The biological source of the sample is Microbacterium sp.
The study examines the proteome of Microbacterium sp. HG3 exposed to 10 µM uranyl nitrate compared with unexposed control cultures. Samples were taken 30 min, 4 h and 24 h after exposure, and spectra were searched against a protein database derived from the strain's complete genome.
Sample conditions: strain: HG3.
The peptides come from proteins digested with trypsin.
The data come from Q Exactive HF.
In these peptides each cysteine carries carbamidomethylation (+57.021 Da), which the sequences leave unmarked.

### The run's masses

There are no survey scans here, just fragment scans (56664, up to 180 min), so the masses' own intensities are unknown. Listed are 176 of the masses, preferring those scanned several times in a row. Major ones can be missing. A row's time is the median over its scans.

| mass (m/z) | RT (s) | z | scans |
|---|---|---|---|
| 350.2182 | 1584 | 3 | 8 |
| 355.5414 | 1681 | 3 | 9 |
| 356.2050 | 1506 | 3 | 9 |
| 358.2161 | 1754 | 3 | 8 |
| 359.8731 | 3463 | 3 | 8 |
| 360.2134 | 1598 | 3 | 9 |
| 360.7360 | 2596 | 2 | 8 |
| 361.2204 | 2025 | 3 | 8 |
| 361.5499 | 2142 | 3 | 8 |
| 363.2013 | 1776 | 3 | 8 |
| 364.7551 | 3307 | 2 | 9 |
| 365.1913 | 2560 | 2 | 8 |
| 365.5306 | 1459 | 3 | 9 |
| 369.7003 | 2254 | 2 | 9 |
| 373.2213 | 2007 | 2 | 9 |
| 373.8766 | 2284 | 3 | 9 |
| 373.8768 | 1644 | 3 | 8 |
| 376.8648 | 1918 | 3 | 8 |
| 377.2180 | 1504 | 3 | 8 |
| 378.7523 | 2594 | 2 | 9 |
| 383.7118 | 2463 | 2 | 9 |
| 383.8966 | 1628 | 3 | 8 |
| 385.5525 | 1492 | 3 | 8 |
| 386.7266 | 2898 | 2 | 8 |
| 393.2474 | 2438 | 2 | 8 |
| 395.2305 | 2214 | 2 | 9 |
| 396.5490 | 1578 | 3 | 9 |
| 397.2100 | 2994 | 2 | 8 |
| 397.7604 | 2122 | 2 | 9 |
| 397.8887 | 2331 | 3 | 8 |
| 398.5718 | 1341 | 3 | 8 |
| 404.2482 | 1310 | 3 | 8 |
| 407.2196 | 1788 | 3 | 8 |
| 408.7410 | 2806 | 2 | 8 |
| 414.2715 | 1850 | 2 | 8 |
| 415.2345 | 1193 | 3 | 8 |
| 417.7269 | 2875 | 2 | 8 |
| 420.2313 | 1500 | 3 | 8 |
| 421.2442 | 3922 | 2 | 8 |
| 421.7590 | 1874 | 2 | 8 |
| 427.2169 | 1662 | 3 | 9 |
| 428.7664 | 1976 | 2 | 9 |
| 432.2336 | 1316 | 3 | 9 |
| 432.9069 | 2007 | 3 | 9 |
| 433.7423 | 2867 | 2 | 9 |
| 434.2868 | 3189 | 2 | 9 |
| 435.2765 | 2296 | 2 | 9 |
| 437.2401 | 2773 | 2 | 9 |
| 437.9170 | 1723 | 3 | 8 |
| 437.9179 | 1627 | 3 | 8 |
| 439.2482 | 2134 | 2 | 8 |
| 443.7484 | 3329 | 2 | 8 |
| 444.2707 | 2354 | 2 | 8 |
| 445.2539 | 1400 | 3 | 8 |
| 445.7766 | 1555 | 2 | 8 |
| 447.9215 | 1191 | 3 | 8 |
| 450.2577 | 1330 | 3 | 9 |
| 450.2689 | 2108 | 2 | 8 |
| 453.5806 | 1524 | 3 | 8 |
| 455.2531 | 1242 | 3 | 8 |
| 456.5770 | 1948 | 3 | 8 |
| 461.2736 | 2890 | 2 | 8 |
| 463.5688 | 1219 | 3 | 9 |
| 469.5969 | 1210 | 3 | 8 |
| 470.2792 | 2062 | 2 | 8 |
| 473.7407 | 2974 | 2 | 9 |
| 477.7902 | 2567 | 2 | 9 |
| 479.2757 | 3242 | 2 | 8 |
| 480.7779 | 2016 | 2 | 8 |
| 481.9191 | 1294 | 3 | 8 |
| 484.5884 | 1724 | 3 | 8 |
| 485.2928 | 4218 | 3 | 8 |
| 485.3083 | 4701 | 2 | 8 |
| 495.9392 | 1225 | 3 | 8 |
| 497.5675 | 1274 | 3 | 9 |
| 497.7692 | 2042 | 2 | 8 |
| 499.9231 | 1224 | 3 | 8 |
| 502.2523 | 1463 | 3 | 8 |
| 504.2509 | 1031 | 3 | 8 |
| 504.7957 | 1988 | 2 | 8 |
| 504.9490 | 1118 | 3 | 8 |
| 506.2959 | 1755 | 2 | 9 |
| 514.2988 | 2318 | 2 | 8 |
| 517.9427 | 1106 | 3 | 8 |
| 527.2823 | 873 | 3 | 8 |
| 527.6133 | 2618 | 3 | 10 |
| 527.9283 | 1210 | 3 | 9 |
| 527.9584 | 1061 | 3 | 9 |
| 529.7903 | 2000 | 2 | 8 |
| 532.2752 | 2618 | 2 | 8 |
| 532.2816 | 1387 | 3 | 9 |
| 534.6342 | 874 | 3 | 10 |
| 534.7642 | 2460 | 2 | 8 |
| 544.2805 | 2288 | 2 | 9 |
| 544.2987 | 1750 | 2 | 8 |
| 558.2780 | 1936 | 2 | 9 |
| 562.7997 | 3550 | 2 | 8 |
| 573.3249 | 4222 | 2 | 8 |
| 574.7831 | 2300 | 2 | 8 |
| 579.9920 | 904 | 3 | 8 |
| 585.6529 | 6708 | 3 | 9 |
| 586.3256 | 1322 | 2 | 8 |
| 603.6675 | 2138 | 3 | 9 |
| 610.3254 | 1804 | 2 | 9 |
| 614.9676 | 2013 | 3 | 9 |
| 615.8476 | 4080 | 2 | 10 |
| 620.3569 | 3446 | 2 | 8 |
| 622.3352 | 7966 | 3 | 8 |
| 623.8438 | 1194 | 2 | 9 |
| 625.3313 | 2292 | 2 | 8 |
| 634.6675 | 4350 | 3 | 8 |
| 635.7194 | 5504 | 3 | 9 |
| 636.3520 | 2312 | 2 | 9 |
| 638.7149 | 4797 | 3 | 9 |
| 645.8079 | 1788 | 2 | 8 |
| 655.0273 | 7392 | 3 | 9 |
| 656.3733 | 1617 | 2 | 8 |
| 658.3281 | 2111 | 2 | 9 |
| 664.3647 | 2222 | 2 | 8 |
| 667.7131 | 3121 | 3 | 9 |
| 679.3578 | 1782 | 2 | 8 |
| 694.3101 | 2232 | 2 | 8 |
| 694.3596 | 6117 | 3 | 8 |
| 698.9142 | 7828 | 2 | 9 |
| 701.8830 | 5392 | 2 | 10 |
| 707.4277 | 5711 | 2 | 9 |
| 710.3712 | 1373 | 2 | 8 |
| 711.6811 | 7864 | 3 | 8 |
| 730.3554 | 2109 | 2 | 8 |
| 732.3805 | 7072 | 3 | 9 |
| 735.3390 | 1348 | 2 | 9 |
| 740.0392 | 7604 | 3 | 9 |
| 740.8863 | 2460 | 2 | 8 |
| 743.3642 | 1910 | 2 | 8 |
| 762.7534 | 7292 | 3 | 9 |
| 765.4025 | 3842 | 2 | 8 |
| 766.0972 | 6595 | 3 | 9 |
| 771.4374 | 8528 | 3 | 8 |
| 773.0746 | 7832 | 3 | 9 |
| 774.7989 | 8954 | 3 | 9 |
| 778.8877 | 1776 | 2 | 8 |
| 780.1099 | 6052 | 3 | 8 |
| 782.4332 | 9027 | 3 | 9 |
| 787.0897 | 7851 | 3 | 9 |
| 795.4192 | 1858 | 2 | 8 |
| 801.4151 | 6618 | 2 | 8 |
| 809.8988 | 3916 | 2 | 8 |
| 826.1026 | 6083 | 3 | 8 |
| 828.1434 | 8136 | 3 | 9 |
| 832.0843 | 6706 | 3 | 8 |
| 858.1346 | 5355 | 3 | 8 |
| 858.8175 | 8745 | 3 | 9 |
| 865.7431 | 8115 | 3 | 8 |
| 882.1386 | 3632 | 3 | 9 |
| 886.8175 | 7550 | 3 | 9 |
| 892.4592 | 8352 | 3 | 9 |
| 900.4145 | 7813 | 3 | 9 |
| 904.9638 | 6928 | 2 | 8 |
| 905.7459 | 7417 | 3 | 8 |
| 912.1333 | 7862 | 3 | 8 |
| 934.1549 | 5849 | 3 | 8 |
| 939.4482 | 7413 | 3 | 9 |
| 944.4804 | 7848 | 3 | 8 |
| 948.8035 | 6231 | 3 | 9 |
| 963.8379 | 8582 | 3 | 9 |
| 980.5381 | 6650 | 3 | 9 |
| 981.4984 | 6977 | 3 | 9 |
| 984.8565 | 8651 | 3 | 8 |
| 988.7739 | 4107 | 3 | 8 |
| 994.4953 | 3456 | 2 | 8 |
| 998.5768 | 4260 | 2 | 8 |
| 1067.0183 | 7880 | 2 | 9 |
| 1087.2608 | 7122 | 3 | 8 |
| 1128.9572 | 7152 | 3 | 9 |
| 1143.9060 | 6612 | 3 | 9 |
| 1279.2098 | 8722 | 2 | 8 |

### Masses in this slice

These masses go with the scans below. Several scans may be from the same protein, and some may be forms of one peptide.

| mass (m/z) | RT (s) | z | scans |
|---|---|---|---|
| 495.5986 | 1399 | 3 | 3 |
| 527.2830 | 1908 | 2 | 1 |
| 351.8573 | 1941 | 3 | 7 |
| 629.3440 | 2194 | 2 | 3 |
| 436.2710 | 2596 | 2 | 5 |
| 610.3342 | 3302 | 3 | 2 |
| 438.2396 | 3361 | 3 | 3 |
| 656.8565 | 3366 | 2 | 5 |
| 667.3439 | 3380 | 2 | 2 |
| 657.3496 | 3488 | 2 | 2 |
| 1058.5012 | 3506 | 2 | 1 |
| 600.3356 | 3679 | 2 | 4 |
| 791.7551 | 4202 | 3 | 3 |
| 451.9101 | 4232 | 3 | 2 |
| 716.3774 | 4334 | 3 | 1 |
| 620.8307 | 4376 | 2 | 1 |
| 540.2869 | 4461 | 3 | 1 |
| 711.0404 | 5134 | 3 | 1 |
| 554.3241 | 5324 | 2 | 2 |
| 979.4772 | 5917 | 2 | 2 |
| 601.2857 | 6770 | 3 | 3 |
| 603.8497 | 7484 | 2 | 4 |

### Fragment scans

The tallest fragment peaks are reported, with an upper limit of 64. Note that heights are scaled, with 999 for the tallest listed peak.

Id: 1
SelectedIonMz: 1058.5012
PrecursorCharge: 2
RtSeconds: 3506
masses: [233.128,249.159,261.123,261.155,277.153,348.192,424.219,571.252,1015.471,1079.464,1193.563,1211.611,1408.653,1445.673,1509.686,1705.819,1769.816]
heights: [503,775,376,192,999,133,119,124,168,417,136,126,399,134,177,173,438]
Likeliest peptide: YLAPYTGSAIGQHWM[Oxidation]YGGK [fairly confident, 90%]
Annotation:
int PY-CO 233.128
a2 249.159
int PY 261.123
y3 261.155
b2 277.153
b3 348.192
y4 424.219
y5 571.252
y9-CH4SO 1015.471
y9 1079.464

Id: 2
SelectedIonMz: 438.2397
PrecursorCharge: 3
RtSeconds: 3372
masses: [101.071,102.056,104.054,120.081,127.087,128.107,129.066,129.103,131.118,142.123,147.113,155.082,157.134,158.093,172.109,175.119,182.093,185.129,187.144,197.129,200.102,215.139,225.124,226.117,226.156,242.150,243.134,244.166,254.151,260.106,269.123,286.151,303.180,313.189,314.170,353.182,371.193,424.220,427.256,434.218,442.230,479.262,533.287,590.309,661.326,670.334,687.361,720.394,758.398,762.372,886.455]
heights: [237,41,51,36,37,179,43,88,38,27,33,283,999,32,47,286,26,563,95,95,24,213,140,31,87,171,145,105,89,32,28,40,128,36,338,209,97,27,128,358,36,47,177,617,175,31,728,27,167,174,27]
Likeliest peptide: ALELQAPGVMQR [confident, 99%]
Annotation:
imm(Q) 101.071
imm(E) 102.056
imm(M) 104.054
int PG-CO 127.087
int PG 155.082
a2 157.134
y1-NH3 158.093
int QA-CO 172.109
y1 175.119
b2 185.129
int QA 200.102
int LE-CO 215.139
int LE-H2O 225.124
int APG 226.117
int LQ 242.150
int LE 243.134
int PGV 254.151
int MQ 260.106
y2-NH3 286.151
y2 303.180
int LQA 313.189
b3 314.170
y7-NH3(2+) 371.193
b4 427.256
y3 434.218
int ELQA 442.230
y4 533.287
y5 590.309
y6-NH3 670.334
y6 687.361
y7 758.398
y8 886.455

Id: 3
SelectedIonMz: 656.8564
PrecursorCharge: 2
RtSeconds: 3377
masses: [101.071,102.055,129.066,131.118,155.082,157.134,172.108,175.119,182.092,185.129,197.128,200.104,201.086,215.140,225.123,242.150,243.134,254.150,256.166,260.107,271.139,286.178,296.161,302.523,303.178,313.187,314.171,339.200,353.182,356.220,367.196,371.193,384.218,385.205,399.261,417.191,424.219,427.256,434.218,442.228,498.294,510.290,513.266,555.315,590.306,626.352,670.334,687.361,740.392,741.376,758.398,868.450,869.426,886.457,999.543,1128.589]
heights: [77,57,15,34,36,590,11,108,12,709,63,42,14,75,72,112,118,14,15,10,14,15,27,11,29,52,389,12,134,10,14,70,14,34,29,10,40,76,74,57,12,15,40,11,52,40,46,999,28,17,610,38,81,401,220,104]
The same neutral mass as scan 2, at another charge and at about the same time. Shared peaks include that scan's b4, y1, y2, y3, y5, y6, y7 and y8.
Likeliest peptide: ALELQAPGVMQR [confident, 99%]
Annotation:
imm(Q) 101.071
imm(E) 102.055
int PG 155.082
a2 157.134
int QA-CO 172.108
y1 175.119
b2 185.129
int QA 200.104
int LE-CO 215.140
int LE-H2O 225.123
int LQ 242.150
int LE 243.134
int PGV 254.150
int MQ 260.107
a3 286.178
b3-H2O 296.161
y2 303.178
int LQA 313.187
b3 314.171
int LEL 356.220
y7-NH3(2+) 371.193
a4 399.261
y3-NH3 417.191
b4 427.256
y3 434.218
int ELQA 442.228
b5 555.315
y5 590.306
b6 626.352
y6-NH3 670.334
y6 687.361
y7-NH3 741.376
y7 758.398
y8-NH3 869.426
y8 886.457
y9 999.543
y10 1128.589

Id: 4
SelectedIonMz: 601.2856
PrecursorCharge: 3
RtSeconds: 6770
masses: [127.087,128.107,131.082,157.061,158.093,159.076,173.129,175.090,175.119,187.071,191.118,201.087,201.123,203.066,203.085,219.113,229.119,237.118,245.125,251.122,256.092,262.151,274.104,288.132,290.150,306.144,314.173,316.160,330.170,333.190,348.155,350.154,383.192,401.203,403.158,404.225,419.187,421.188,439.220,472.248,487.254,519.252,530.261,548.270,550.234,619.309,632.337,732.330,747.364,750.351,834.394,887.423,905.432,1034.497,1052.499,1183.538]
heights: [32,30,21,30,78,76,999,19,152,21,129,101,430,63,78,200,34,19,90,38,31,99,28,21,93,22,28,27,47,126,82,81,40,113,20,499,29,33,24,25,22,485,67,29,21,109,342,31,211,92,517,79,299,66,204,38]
Likeliest peptide: SLEAFAMFASDLDAASR [confident, 99%]
Annotation:
int AS-CO 131.082
y1-NH3 158.093
int AS 159.076
a2 173.129
int AM-CO 175.090
y1 175.119
int DA 187.071
int AF-CO 191.118
int EA 201.087
b2 201.123
int SD 203.066
int AM 203.085
int AF 219.113
int DL 229.119
y2-NH3 245.125
y5-H2O(2+) 251.122
int ASD-H2O 256.092
y2 262.151
int ASD 274.104
int FAS-H2O 288.132
int AFA 290.150
int FAS 306.144
int LEA 314.173
y3-NH3 316.160
b3 330.170
y3 333.190
int EAF 348.155
int FAM 350.154
b4-H2O 383.192
b4 401.203
y4 404.225
int AFAM 421.188
y5 519.252
b5-H2O 530.261
b5 548.270
b6 619.309
y6 632.337
b7-H2O 732.330
y7 747.364
b7 750.351
y8 834.394
y9-H2O 887.423
y9 905.432
y10-H2O 1034.497
y10 1052.499
y11 1183.538

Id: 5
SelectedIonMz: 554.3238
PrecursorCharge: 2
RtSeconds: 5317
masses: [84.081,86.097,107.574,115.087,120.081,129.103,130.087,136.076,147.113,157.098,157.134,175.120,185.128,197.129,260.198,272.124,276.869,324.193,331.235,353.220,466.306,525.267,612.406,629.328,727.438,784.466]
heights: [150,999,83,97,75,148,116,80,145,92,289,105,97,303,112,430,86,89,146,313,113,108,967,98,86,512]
Likeliest peptide: [Gln->pyro-Glu]-QLVGDPALAIK [confident, 99%]
Annotation:
imm(K-NH3) 84.081
imm(L/I) 86.097
y1-H2O 129.103
y1-NH3 130.087
y1 147.113
int VG 157.098
int AL-CO 157.134
int AL 185.128
a2 197.129
y2 260.198
int VGD 272.124
b3 324.193
y3 331.235
int PALA 353.220
int PALAI 466.306
y6 612.406
y7 727.438
y8 784.466

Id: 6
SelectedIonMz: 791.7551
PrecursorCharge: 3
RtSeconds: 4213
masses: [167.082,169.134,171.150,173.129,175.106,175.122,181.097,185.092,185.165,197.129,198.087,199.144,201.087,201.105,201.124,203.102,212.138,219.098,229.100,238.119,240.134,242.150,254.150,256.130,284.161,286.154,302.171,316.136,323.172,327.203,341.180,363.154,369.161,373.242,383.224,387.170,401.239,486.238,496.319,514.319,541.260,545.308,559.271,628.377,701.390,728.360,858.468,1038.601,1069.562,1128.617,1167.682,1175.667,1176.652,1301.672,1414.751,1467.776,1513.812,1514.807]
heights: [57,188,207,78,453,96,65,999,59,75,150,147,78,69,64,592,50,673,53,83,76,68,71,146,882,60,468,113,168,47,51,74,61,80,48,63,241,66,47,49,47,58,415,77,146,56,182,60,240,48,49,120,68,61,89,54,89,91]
Likeliest peptide: TTVVLQTYYEHRPIIPVGSAE [confident, 99%]
Annotation:
int PV-CO 169.134
int VV-CO 171.150
int TV-CO 173.129
a2 175.106
b2-H2O 185.092
int PV 197.129
int VV 199.144
y2-H2O 201.087
int TV 201.124
b2 203.102
y2 219.098
int LQ 242.150
int PVG 254.150
b3-H2O 284.161
b3 302.171
int PVGS 341.180
y4 363.154
a4 373.242
b4-H2O 383.224
b4 401.239
b5-H2O 496.319
b5 514.319
y6-H2O 541.260
y6 559.271
y10 1038.601
b9 1069.562
y11 1175.667
y13 1467.776

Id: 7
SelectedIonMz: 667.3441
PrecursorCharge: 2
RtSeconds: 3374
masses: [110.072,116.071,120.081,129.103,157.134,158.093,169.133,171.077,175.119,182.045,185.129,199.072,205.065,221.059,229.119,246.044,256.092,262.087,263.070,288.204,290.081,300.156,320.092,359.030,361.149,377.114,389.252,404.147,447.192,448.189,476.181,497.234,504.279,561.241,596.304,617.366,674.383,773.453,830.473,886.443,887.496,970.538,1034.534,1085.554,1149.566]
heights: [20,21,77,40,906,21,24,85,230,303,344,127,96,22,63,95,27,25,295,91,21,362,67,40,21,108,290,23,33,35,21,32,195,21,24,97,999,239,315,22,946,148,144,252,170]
Likeliest peptide: ALDM[Oxidation]GGVGLDTLR [confident, 99%]
Annotation:
a2 157.134
y1-NH3 158.093
y1 175.119
b2 185.129
int M[Oxidation]G 205.065
int LD 229.119
int M[Oxidation]GG 262.087
int DM[Oxidation] 263.070
y2 288.204
b3 300.156
int DM[Oxidation]G 320.092
int DM[Oxidation]GG 377.114
y3 389.252
b4 447.192
b6-CH4SO 497.234
y4 504.279
b7-CH4SO 596.304
y5 617.366
y6 674.383
y7 773.453
y8 830.473
y9 887.496
y10-CH4SO 970.538
y10 1034.534
y11-CH4SO 1085.554
y11 1149.566

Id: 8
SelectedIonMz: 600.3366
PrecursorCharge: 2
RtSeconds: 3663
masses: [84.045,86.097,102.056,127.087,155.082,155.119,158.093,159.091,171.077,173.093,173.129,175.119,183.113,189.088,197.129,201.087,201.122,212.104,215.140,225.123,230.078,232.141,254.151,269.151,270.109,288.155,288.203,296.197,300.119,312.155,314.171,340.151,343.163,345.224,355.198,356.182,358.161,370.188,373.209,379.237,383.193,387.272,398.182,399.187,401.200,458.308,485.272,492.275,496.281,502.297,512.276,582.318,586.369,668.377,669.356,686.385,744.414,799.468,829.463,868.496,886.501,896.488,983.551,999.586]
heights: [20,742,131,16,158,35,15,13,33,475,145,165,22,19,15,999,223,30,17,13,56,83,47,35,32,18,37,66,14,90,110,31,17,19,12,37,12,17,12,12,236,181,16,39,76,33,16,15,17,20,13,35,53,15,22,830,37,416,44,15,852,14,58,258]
Likeliest peptide: AELSISPDVIR [confident, 99%]
Annotation:
imm(E-H2O) 84.045
imm(L/I) 86.097
imm(E) 102.056
y1-NH3 158.093
a2 173.093
int LS-CO 173.129
y1 175.119
int LS-H2O 183.113
b2 201.087
int LS 201.122
int SIS 288.155
y2 288.203
int SPD 300.119
int PDV 312.155
b3 314.171
a4 373.209
b4-H2O 383.193
y3 387.272
int SPDV 399.187
b4 401.200
y4-NH3 485.272
b5-H2O 496.281
y4 502.297
y6-H2O 668.377
y6-NH3 669.356
y6 686.385
y7 799.468
y8-H2O 868.496
y8 886.501
y9 999.586

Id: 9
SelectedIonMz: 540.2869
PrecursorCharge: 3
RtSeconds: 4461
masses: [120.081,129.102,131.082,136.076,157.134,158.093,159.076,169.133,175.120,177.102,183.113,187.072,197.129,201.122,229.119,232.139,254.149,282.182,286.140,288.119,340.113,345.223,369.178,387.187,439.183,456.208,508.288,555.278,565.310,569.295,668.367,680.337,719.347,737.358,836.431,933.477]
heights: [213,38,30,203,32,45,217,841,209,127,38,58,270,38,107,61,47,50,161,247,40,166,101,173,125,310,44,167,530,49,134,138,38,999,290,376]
Likeliest peptide: TGEVLSVPVGDGYLGR [confident, 99%]
Annotation:
a2 131.082
imm(Y) 136.076
y1-NH3 158.093
b2 159.076
int VP-CO 169.133
y1 175.120
int LS-H2O 183.113
int GE 187.072
int VP 197.129
int LS 201.122
int EV 229.119
y2 232.139
int PVG 254.149
int GEV 286.140
b3 288.119
y3 345.223
y7(2+) 369.178
b4 387.187
y4 508.288
y5 565.310
b6-H2O 569.295
b7-H2O 668.367
y6 680.337
y7-H2O 719.347
y7 737.358
y8 836.431
y9 933.477

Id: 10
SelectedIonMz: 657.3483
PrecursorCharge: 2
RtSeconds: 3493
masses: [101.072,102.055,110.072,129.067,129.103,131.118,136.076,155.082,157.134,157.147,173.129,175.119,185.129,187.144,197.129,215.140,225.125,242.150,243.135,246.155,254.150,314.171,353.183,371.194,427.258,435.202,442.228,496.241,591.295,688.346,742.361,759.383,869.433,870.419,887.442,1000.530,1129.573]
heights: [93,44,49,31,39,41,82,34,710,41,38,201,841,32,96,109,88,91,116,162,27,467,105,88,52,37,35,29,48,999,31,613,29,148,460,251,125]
Compared with scan 3, this peptide measures about 0.98 Da heavier. Shared peaks include that scan's b2, b3, b4 and y1. Moved by the same mass: scan 3's y3 to 435.202, y5 to 591.295, y6 to 688.346, y7 to 759.383, y8 to 887.442.
Likeliest peptide: ALELQAPGVMQ[Deamidated]R [confident, 98%]
Annotation:
imm(Q) 101.072
imm(E) 102.055
int PG 155.082
a2 157.134
y1 175.119
b2 185.129
int LE-CO 215.140
int LE-H2O 225.125
int LQ 242.150
int LE 243.135
int PGV 254.150
b3 314.171
int ELQ-H2O 353.183
int ELQ 371.194
b4 427.258
y3 435.202
int ELQA 442.228
y5 591.295
y6 688.346
y7-NH3 742.361
y7 759.383
y8-NH3 870.419
y8 887.442
y9 1000.530
y10 1129.573

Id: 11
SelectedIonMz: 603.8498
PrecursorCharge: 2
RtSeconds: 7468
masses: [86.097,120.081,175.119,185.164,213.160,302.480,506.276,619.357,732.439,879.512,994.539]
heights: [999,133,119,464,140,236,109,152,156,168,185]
Likeliest peptide: VLDFILSMLR [confident, 99%]
Annotation:
imm(L/I) 86.097
imm(F) 120.081
y1 175.119
a2 185.164
b2 213.160
y4 506.276
y5 619.357
y6 732.439
y7 879.512
y8 994.539

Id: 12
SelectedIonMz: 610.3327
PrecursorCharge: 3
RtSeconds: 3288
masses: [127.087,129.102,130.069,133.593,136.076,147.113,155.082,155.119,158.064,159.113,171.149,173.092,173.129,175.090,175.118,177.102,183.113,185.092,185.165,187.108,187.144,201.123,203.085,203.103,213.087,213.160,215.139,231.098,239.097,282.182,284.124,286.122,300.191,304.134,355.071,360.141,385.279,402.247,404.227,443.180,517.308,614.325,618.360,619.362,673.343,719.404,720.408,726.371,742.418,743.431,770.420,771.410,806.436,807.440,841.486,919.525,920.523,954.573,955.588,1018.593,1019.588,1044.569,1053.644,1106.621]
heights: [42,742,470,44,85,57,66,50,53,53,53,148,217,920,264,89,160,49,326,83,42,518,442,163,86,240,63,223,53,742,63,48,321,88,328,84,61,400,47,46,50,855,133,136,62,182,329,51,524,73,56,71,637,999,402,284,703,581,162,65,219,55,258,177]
Likeliest peptide: MATEETLVLVKPDGVAR [confident, 99%]
Annotation:
a2 175.090
y1 175.118
b2 203.085
b3-H2O 286.122
b3 304.134
int TEE 360.141
y4 402.247
y6 614.325
y7 742.418
y8 841.486
y9 954.573
y10 1053.644

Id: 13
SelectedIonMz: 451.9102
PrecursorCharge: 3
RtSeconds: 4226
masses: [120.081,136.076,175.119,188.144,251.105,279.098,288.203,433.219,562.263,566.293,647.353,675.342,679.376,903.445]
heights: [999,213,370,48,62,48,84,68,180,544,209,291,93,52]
Likeliest peptide: FERELLDYLR [confident, 99%]
Annotation:
imm(F) 120.081
imm(Y) 136.076
y1 175.119
int DY-CO 251.105
int DY 279.098
y2 288.203
b3 433.219
b4 562.263
y4 566.293
a5 647.353
b5 675.342
y5 679.376
b7 903.445

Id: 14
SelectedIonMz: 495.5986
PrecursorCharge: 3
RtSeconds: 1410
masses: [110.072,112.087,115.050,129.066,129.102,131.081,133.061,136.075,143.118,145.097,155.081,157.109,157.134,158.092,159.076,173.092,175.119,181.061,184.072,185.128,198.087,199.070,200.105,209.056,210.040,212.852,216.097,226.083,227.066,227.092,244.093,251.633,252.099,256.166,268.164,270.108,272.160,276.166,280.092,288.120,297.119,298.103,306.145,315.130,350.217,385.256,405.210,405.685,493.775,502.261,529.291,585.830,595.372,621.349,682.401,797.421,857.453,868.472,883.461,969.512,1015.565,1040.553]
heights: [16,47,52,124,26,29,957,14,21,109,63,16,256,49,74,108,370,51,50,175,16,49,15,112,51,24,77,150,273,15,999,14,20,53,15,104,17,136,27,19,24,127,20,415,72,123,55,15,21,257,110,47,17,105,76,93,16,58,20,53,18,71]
Likeliest peptide: DQAIATADSARPLR [confident, 99%]
Annotation:
imm(R-NH3) 112.087
int SA-CO 131.081
int AT-CO 145.097
int AT-H2O 155.081
y1-H2O 157.109
int AI-CO 157.134
y1-NH3 158.092
int SA 159.076
int AT 173.092
y1 175.119
int AI 185.128
int QA 200.105
a2 216.097
b2-H2O 226.083
b2-NH3 227.066
b2 244.093
int AIA 256.166
int TAD-H2O 270.108
int TAD 288.120
b3-H2O 297.119
b3-NH3 298.103
b3 315.130
y6(2+) 350.217
y3 385.256
y9(2+) 493.775
y10(2+) 529.291
y11(2+) 585.830
y5-NH3 595.372
y12(2+) 621.349
y6-NH3 682.401
y7-NH3 797.421
y8-NH3 868.472
y9-NH3 969.512
y10-NH3 1040.553

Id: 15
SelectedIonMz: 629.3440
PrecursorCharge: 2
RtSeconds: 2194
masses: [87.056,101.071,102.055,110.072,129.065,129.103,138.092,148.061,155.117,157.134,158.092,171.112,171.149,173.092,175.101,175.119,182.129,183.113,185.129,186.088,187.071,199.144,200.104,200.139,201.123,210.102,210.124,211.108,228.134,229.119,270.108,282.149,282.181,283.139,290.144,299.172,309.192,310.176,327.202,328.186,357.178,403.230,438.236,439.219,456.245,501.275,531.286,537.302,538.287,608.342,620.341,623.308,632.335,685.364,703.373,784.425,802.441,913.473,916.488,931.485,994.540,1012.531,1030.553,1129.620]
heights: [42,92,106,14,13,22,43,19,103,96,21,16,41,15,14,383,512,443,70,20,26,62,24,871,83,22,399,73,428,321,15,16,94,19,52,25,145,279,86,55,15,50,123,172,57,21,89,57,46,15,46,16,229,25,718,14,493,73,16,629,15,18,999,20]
Likeliest peptide: QVVEVATQIDR [confident, 99%]
Annotation:
a1 101.071
imm(E) 102.055
y1-NH3 158.092
int VA 171.112
int VV-CO 171.149
int AT 173.092
y1 175.119
int VV 199.144
a2 200.139
int VE-CO 201.123
b2-H2O 210.124
b2-NH3 211.108
b2 228.134
int VE 229.119
y2 290.144
b3-H2O 309.192
b3-NH3 310.176
b3 327.202
int VVE 328.186
int QID 357.178
y3 403.230
b4-H2O 438.236
b4-NH3 439.219
b4 456.245
y4 531.286
b5-H2O 537.302
b5-NH3 538.287
b6-H2O 608.342
p-H2O(2+) 620.341
y5 632.335
y6-H2O 685.364
y6 703.373
y7-H2O 784.425
y7 802.441
y8-H2O 913.473
y8 931.485
y9 1030.553
y10 1129.620

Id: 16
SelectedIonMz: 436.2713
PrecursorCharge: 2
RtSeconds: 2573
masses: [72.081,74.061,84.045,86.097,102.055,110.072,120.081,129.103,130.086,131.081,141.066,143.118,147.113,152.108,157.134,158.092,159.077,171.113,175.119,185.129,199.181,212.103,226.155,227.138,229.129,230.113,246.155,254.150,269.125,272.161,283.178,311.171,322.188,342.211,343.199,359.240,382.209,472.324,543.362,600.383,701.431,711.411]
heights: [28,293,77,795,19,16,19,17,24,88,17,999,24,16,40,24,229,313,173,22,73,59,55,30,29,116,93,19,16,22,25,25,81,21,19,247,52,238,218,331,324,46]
Likeliest peptide: GLTGAILAR [confident, 99%]
Annotation:
imm(T) 74.061
imm(L/I) 86.097
int TG-CO 131.081
int TG-H2O 141.066
a2 143.118
int AI-CO 157.134
y1-NH3 158.092
int TG 159.077
b2 171.113
y1 175.119
int AI 185.129
int TGA-H2O 212.103
y2-NH3 229.129
int TGA 230.113
y2 246.155
b3-H2O 254.150
b3 272.161
b4-H2O 311.171
y3-NH3 342.211
int LTGA 343.199
y3 359.240
b5-H2O 382.209
y4 472.324
y5 543.362
y6 600.383
y7 701.431

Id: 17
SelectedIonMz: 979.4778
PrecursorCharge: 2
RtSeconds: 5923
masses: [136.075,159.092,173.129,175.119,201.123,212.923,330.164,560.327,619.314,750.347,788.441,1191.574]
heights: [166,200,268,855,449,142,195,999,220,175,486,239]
Against scan 4, this peptide measures about 156.11 Da heavier. Recurring here: scan 4's b2, b3, b6, b7 and y1. Moved by the same mass: that scan's y4 to 560.327 (y5 here), y6 to 788.441 (y7 here).
Likeliest peptide: SLEAFAMFASDLDAASRR [fairly confident, 90%]
Annotation:
a2 173.129
y1 175.119
b2 201.123
b3 330.164
y5 560.327
b6 619.314
b7 750.347
y7 788.441
y11-NH3 1191.574

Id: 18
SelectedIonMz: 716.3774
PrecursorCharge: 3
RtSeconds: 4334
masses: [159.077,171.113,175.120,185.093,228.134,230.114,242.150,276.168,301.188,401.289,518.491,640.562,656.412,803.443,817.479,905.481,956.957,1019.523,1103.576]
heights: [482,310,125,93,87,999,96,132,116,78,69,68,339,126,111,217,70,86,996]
Likeliest peptide: IGGLTIGAGTDTASEM[Oxidation]GPLITR [fairly confident, 90%]
Annotation:
b2 171.113
y1 175.120
b3 228.134
int IGA 242.150
y2 276.168
y6 656.412
y7 803.443
y9 1019.523
Likely also present: SAAVPTPYEDLLR, 2+, precursor 716.38. Ions: b2 159.077, b3 230.114, y3 401.289, y7 905.481, y9 1103.576

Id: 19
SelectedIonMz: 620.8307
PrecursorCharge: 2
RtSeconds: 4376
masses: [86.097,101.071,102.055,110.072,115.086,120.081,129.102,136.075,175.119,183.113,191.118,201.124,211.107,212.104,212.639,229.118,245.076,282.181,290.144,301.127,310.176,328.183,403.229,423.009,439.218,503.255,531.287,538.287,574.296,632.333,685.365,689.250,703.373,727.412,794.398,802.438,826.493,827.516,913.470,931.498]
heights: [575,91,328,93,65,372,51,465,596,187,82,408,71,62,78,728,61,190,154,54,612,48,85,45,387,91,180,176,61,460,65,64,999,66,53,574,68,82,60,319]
Against scan 15, the neutral mass is about 17.03 Da lighter. Shared peaks include that scan's y1, y2, y3, y4, y5, y6 and y7. Moved by the same mass: scan 15's b2 to 211.107, b3 to 310.176, b4 to 439.218.
Likeliest peptide: [Gln->pyro-Glu]-QVVEVATQIDR [confident, 99%]
Annotation:
imm(L/I) 86.097
imm(Q) 101.071
imm(E) 102.055
y1 175.119
a2 183.113
int VE-CO 201.124
b2 211.107
int VE 229.118
a3 282.181
y2 290.144
b3 310.176
y3 403.229
b4 439.218
y4 531.287
b5 538.287
y5 632.333
y6-H2O 685.365
y6 703.373
y7 802.438
y8-H2O 913.470

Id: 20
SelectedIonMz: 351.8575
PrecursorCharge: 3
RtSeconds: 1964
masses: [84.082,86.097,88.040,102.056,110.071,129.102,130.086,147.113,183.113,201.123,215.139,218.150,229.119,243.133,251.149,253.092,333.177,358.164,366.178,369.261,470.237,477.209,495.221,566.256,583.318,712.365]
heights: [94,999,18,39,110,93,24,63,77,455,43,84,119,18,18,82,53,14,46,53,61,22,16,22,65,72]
Likeliest peptide: LDLELHDAK [confident, 99%]
Annotation:
imm(K-NH3) 84.082
imm(L/I) 86.097
imm(D) 88.040
imm(E) 102.056
imm(H) 110.071
y1-H2O 129.102
y1-NH3 130.086
y1 147.113
a2 201.123
int LE-CO 215.139
y2 218.150
b2 229.119
int LE 243.133
int LH 251.149
int HD 253.092
y3 333.177
int DLE 358.164
int LHD 366.178
y4 470.237
int ELHD 495.221
y5 583.318
y6 712.365

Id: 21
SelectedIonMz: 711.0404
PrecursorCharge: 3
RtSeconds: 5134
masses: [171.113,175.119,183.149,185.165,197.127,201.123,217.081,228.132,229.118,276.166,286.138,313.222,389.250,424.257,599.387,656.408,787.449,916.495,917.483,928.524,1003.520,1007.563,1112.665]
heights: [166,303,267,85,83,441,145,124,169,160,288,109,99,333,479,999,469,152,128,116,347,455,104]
Relative to scan 18, this peptide measures about 16.01 Da lighter. The peaks in common include that scan's b2, b3, y1, y2 and y6. Shifted by that mass: scan 18's y7 to 787.449, y9 to 1003.520.
Likeliest peptide: IGGLTIGAGTDTASEMGPLITR [fairly confident, 90%]
Annotation:
b2 171.113
y1 175.119
int TD 217.081
b3 228.132
y2 276.166
y3 389.250
b5-H2O 424.257
y5 599.387
y6 656.408
y7 787.449
y8 916.495
y9 1003.520

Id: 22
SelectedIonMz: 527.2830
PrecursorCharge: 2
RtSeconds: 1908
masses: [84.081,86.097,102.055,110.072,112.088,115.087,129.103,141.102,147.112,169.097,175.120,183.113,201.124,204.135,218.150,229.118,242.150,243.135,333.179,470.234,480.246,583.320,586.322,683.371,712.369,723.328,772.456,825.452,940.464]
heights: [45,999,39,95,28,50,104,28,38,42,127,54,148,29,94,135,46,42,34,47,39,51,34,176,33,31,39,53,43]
Same neutral mass as scan 20, at another charge. Recurring here: scan 20's b2, y1, y2, y3, y4, y5 and y6.
Likeliest peptide: LDLELHDAK [confident, 99%]
Annotation:
imm(K-NH3) 84.081
imm(L/I) 86.097
imm(E) 102.055
imm(H) 110.072
y1-H2O 129.103
y1 147.112
a2 201.124
y2 218.150
b2 229.118
int LE 243.135
y3 333.179
y4 470.234
y5 583.320
y6 712.369
y7 825.452
y8 940.464

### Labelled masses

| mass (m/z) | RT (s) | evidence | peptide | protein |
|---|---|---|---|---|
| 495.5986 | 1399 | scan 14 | DQAIATADSARPLR | - |
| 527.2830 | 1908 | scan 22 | LDLELHDAK | DUF885 domain-containing protein (A0A4Y4B987) |
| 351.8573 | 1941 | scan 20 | LDLELHDAK | DUF885 domain-containing protein (A0A4Y4B987) |
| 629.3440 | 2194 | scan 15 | QVVEVATQIDR | DUF885 domain-containing protein (A0A4Y4B987) |
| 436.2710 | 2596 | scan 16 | GLTGAILAR | ndk |
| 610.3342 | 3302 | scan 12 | MATEETLVLVKPDGVAR | ndk |
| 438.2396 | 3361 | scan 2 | ALELQAPGVMQR | atpA |
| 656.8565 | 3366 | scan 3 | ALELQAPGVMQR | atpA |
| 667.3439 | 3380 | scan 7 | ALDM[Oxidation]GGVGLDTLR | DUF885 domain-containing protein (A0A4Y4B987) |
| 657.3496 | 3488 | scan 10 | ALELQAPGVMQ[Deamidated]R | atpA |
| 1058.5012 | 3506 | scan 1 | YLAPYTGSAIGQHWM[Oxidation]YGGK | atpA |
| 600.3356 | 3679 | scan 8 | AELSISPDVIR | atpA |
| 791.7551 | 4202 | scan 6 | TTVVLQTYYEHRPIIPVGSAE | - |
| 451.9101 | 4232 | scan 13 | FERELLDYLR | atpA |
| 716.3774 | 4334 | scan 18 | IGGLTIGAGTDTASEM[Oxidation]GPLITR | - |
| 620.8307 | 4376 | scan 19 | [Gln->pyro-Glu]-QVVEVATQIDR | DUF885 domain-containing protein (A0A4Y4B987) |
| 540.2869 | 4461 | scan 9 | TGEVLSVPVGDGYLGR | atpA |
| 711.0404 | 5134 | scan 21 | IGGLTIGAGTDTASEMGPLITR | - |
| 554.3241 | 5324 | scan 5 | [Gln->pyro-Glu]-QLVGDPALAIK | Universal stress protein (A0AAD3X110) |
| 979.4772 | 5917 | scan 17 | SLEAFAMFASDLDAASRR | atpA |
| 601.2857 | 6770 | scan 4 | SLEAFAMFASDLDAASR | atpA |
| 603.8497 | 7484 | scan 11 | VLDFILSMLR | - |

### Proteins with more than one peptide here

- Scans 1, 2, 3, 4, 8, 9, 10, 13 and 17: 7 peptides of F0F1 ATP synthase subunit alpha (atpA, A0ACD4B1R8, Microbacterium maritypicum). These scans cover residues 2-12, 95-110, 132-143, 248-266, 403-420 and 468-477 of its 546 residues.
- Scans 7, 15, 19, 20 and 22: 3 peptides of DUF885 domain-containing protein (MLI01_18650, A0A4Y4B987, Microbacterium maritypicum). These scans cover residues 87-95, 161-171 and 540-552 of its 558 residues.
- Scans 12 and 16: 2 peptides of Nucleoside-diphosphate kinase (ndk, A0ACD4BAJ8, Microbacterium maritypicum). These scans cover residues 1-26 of its 138 residues.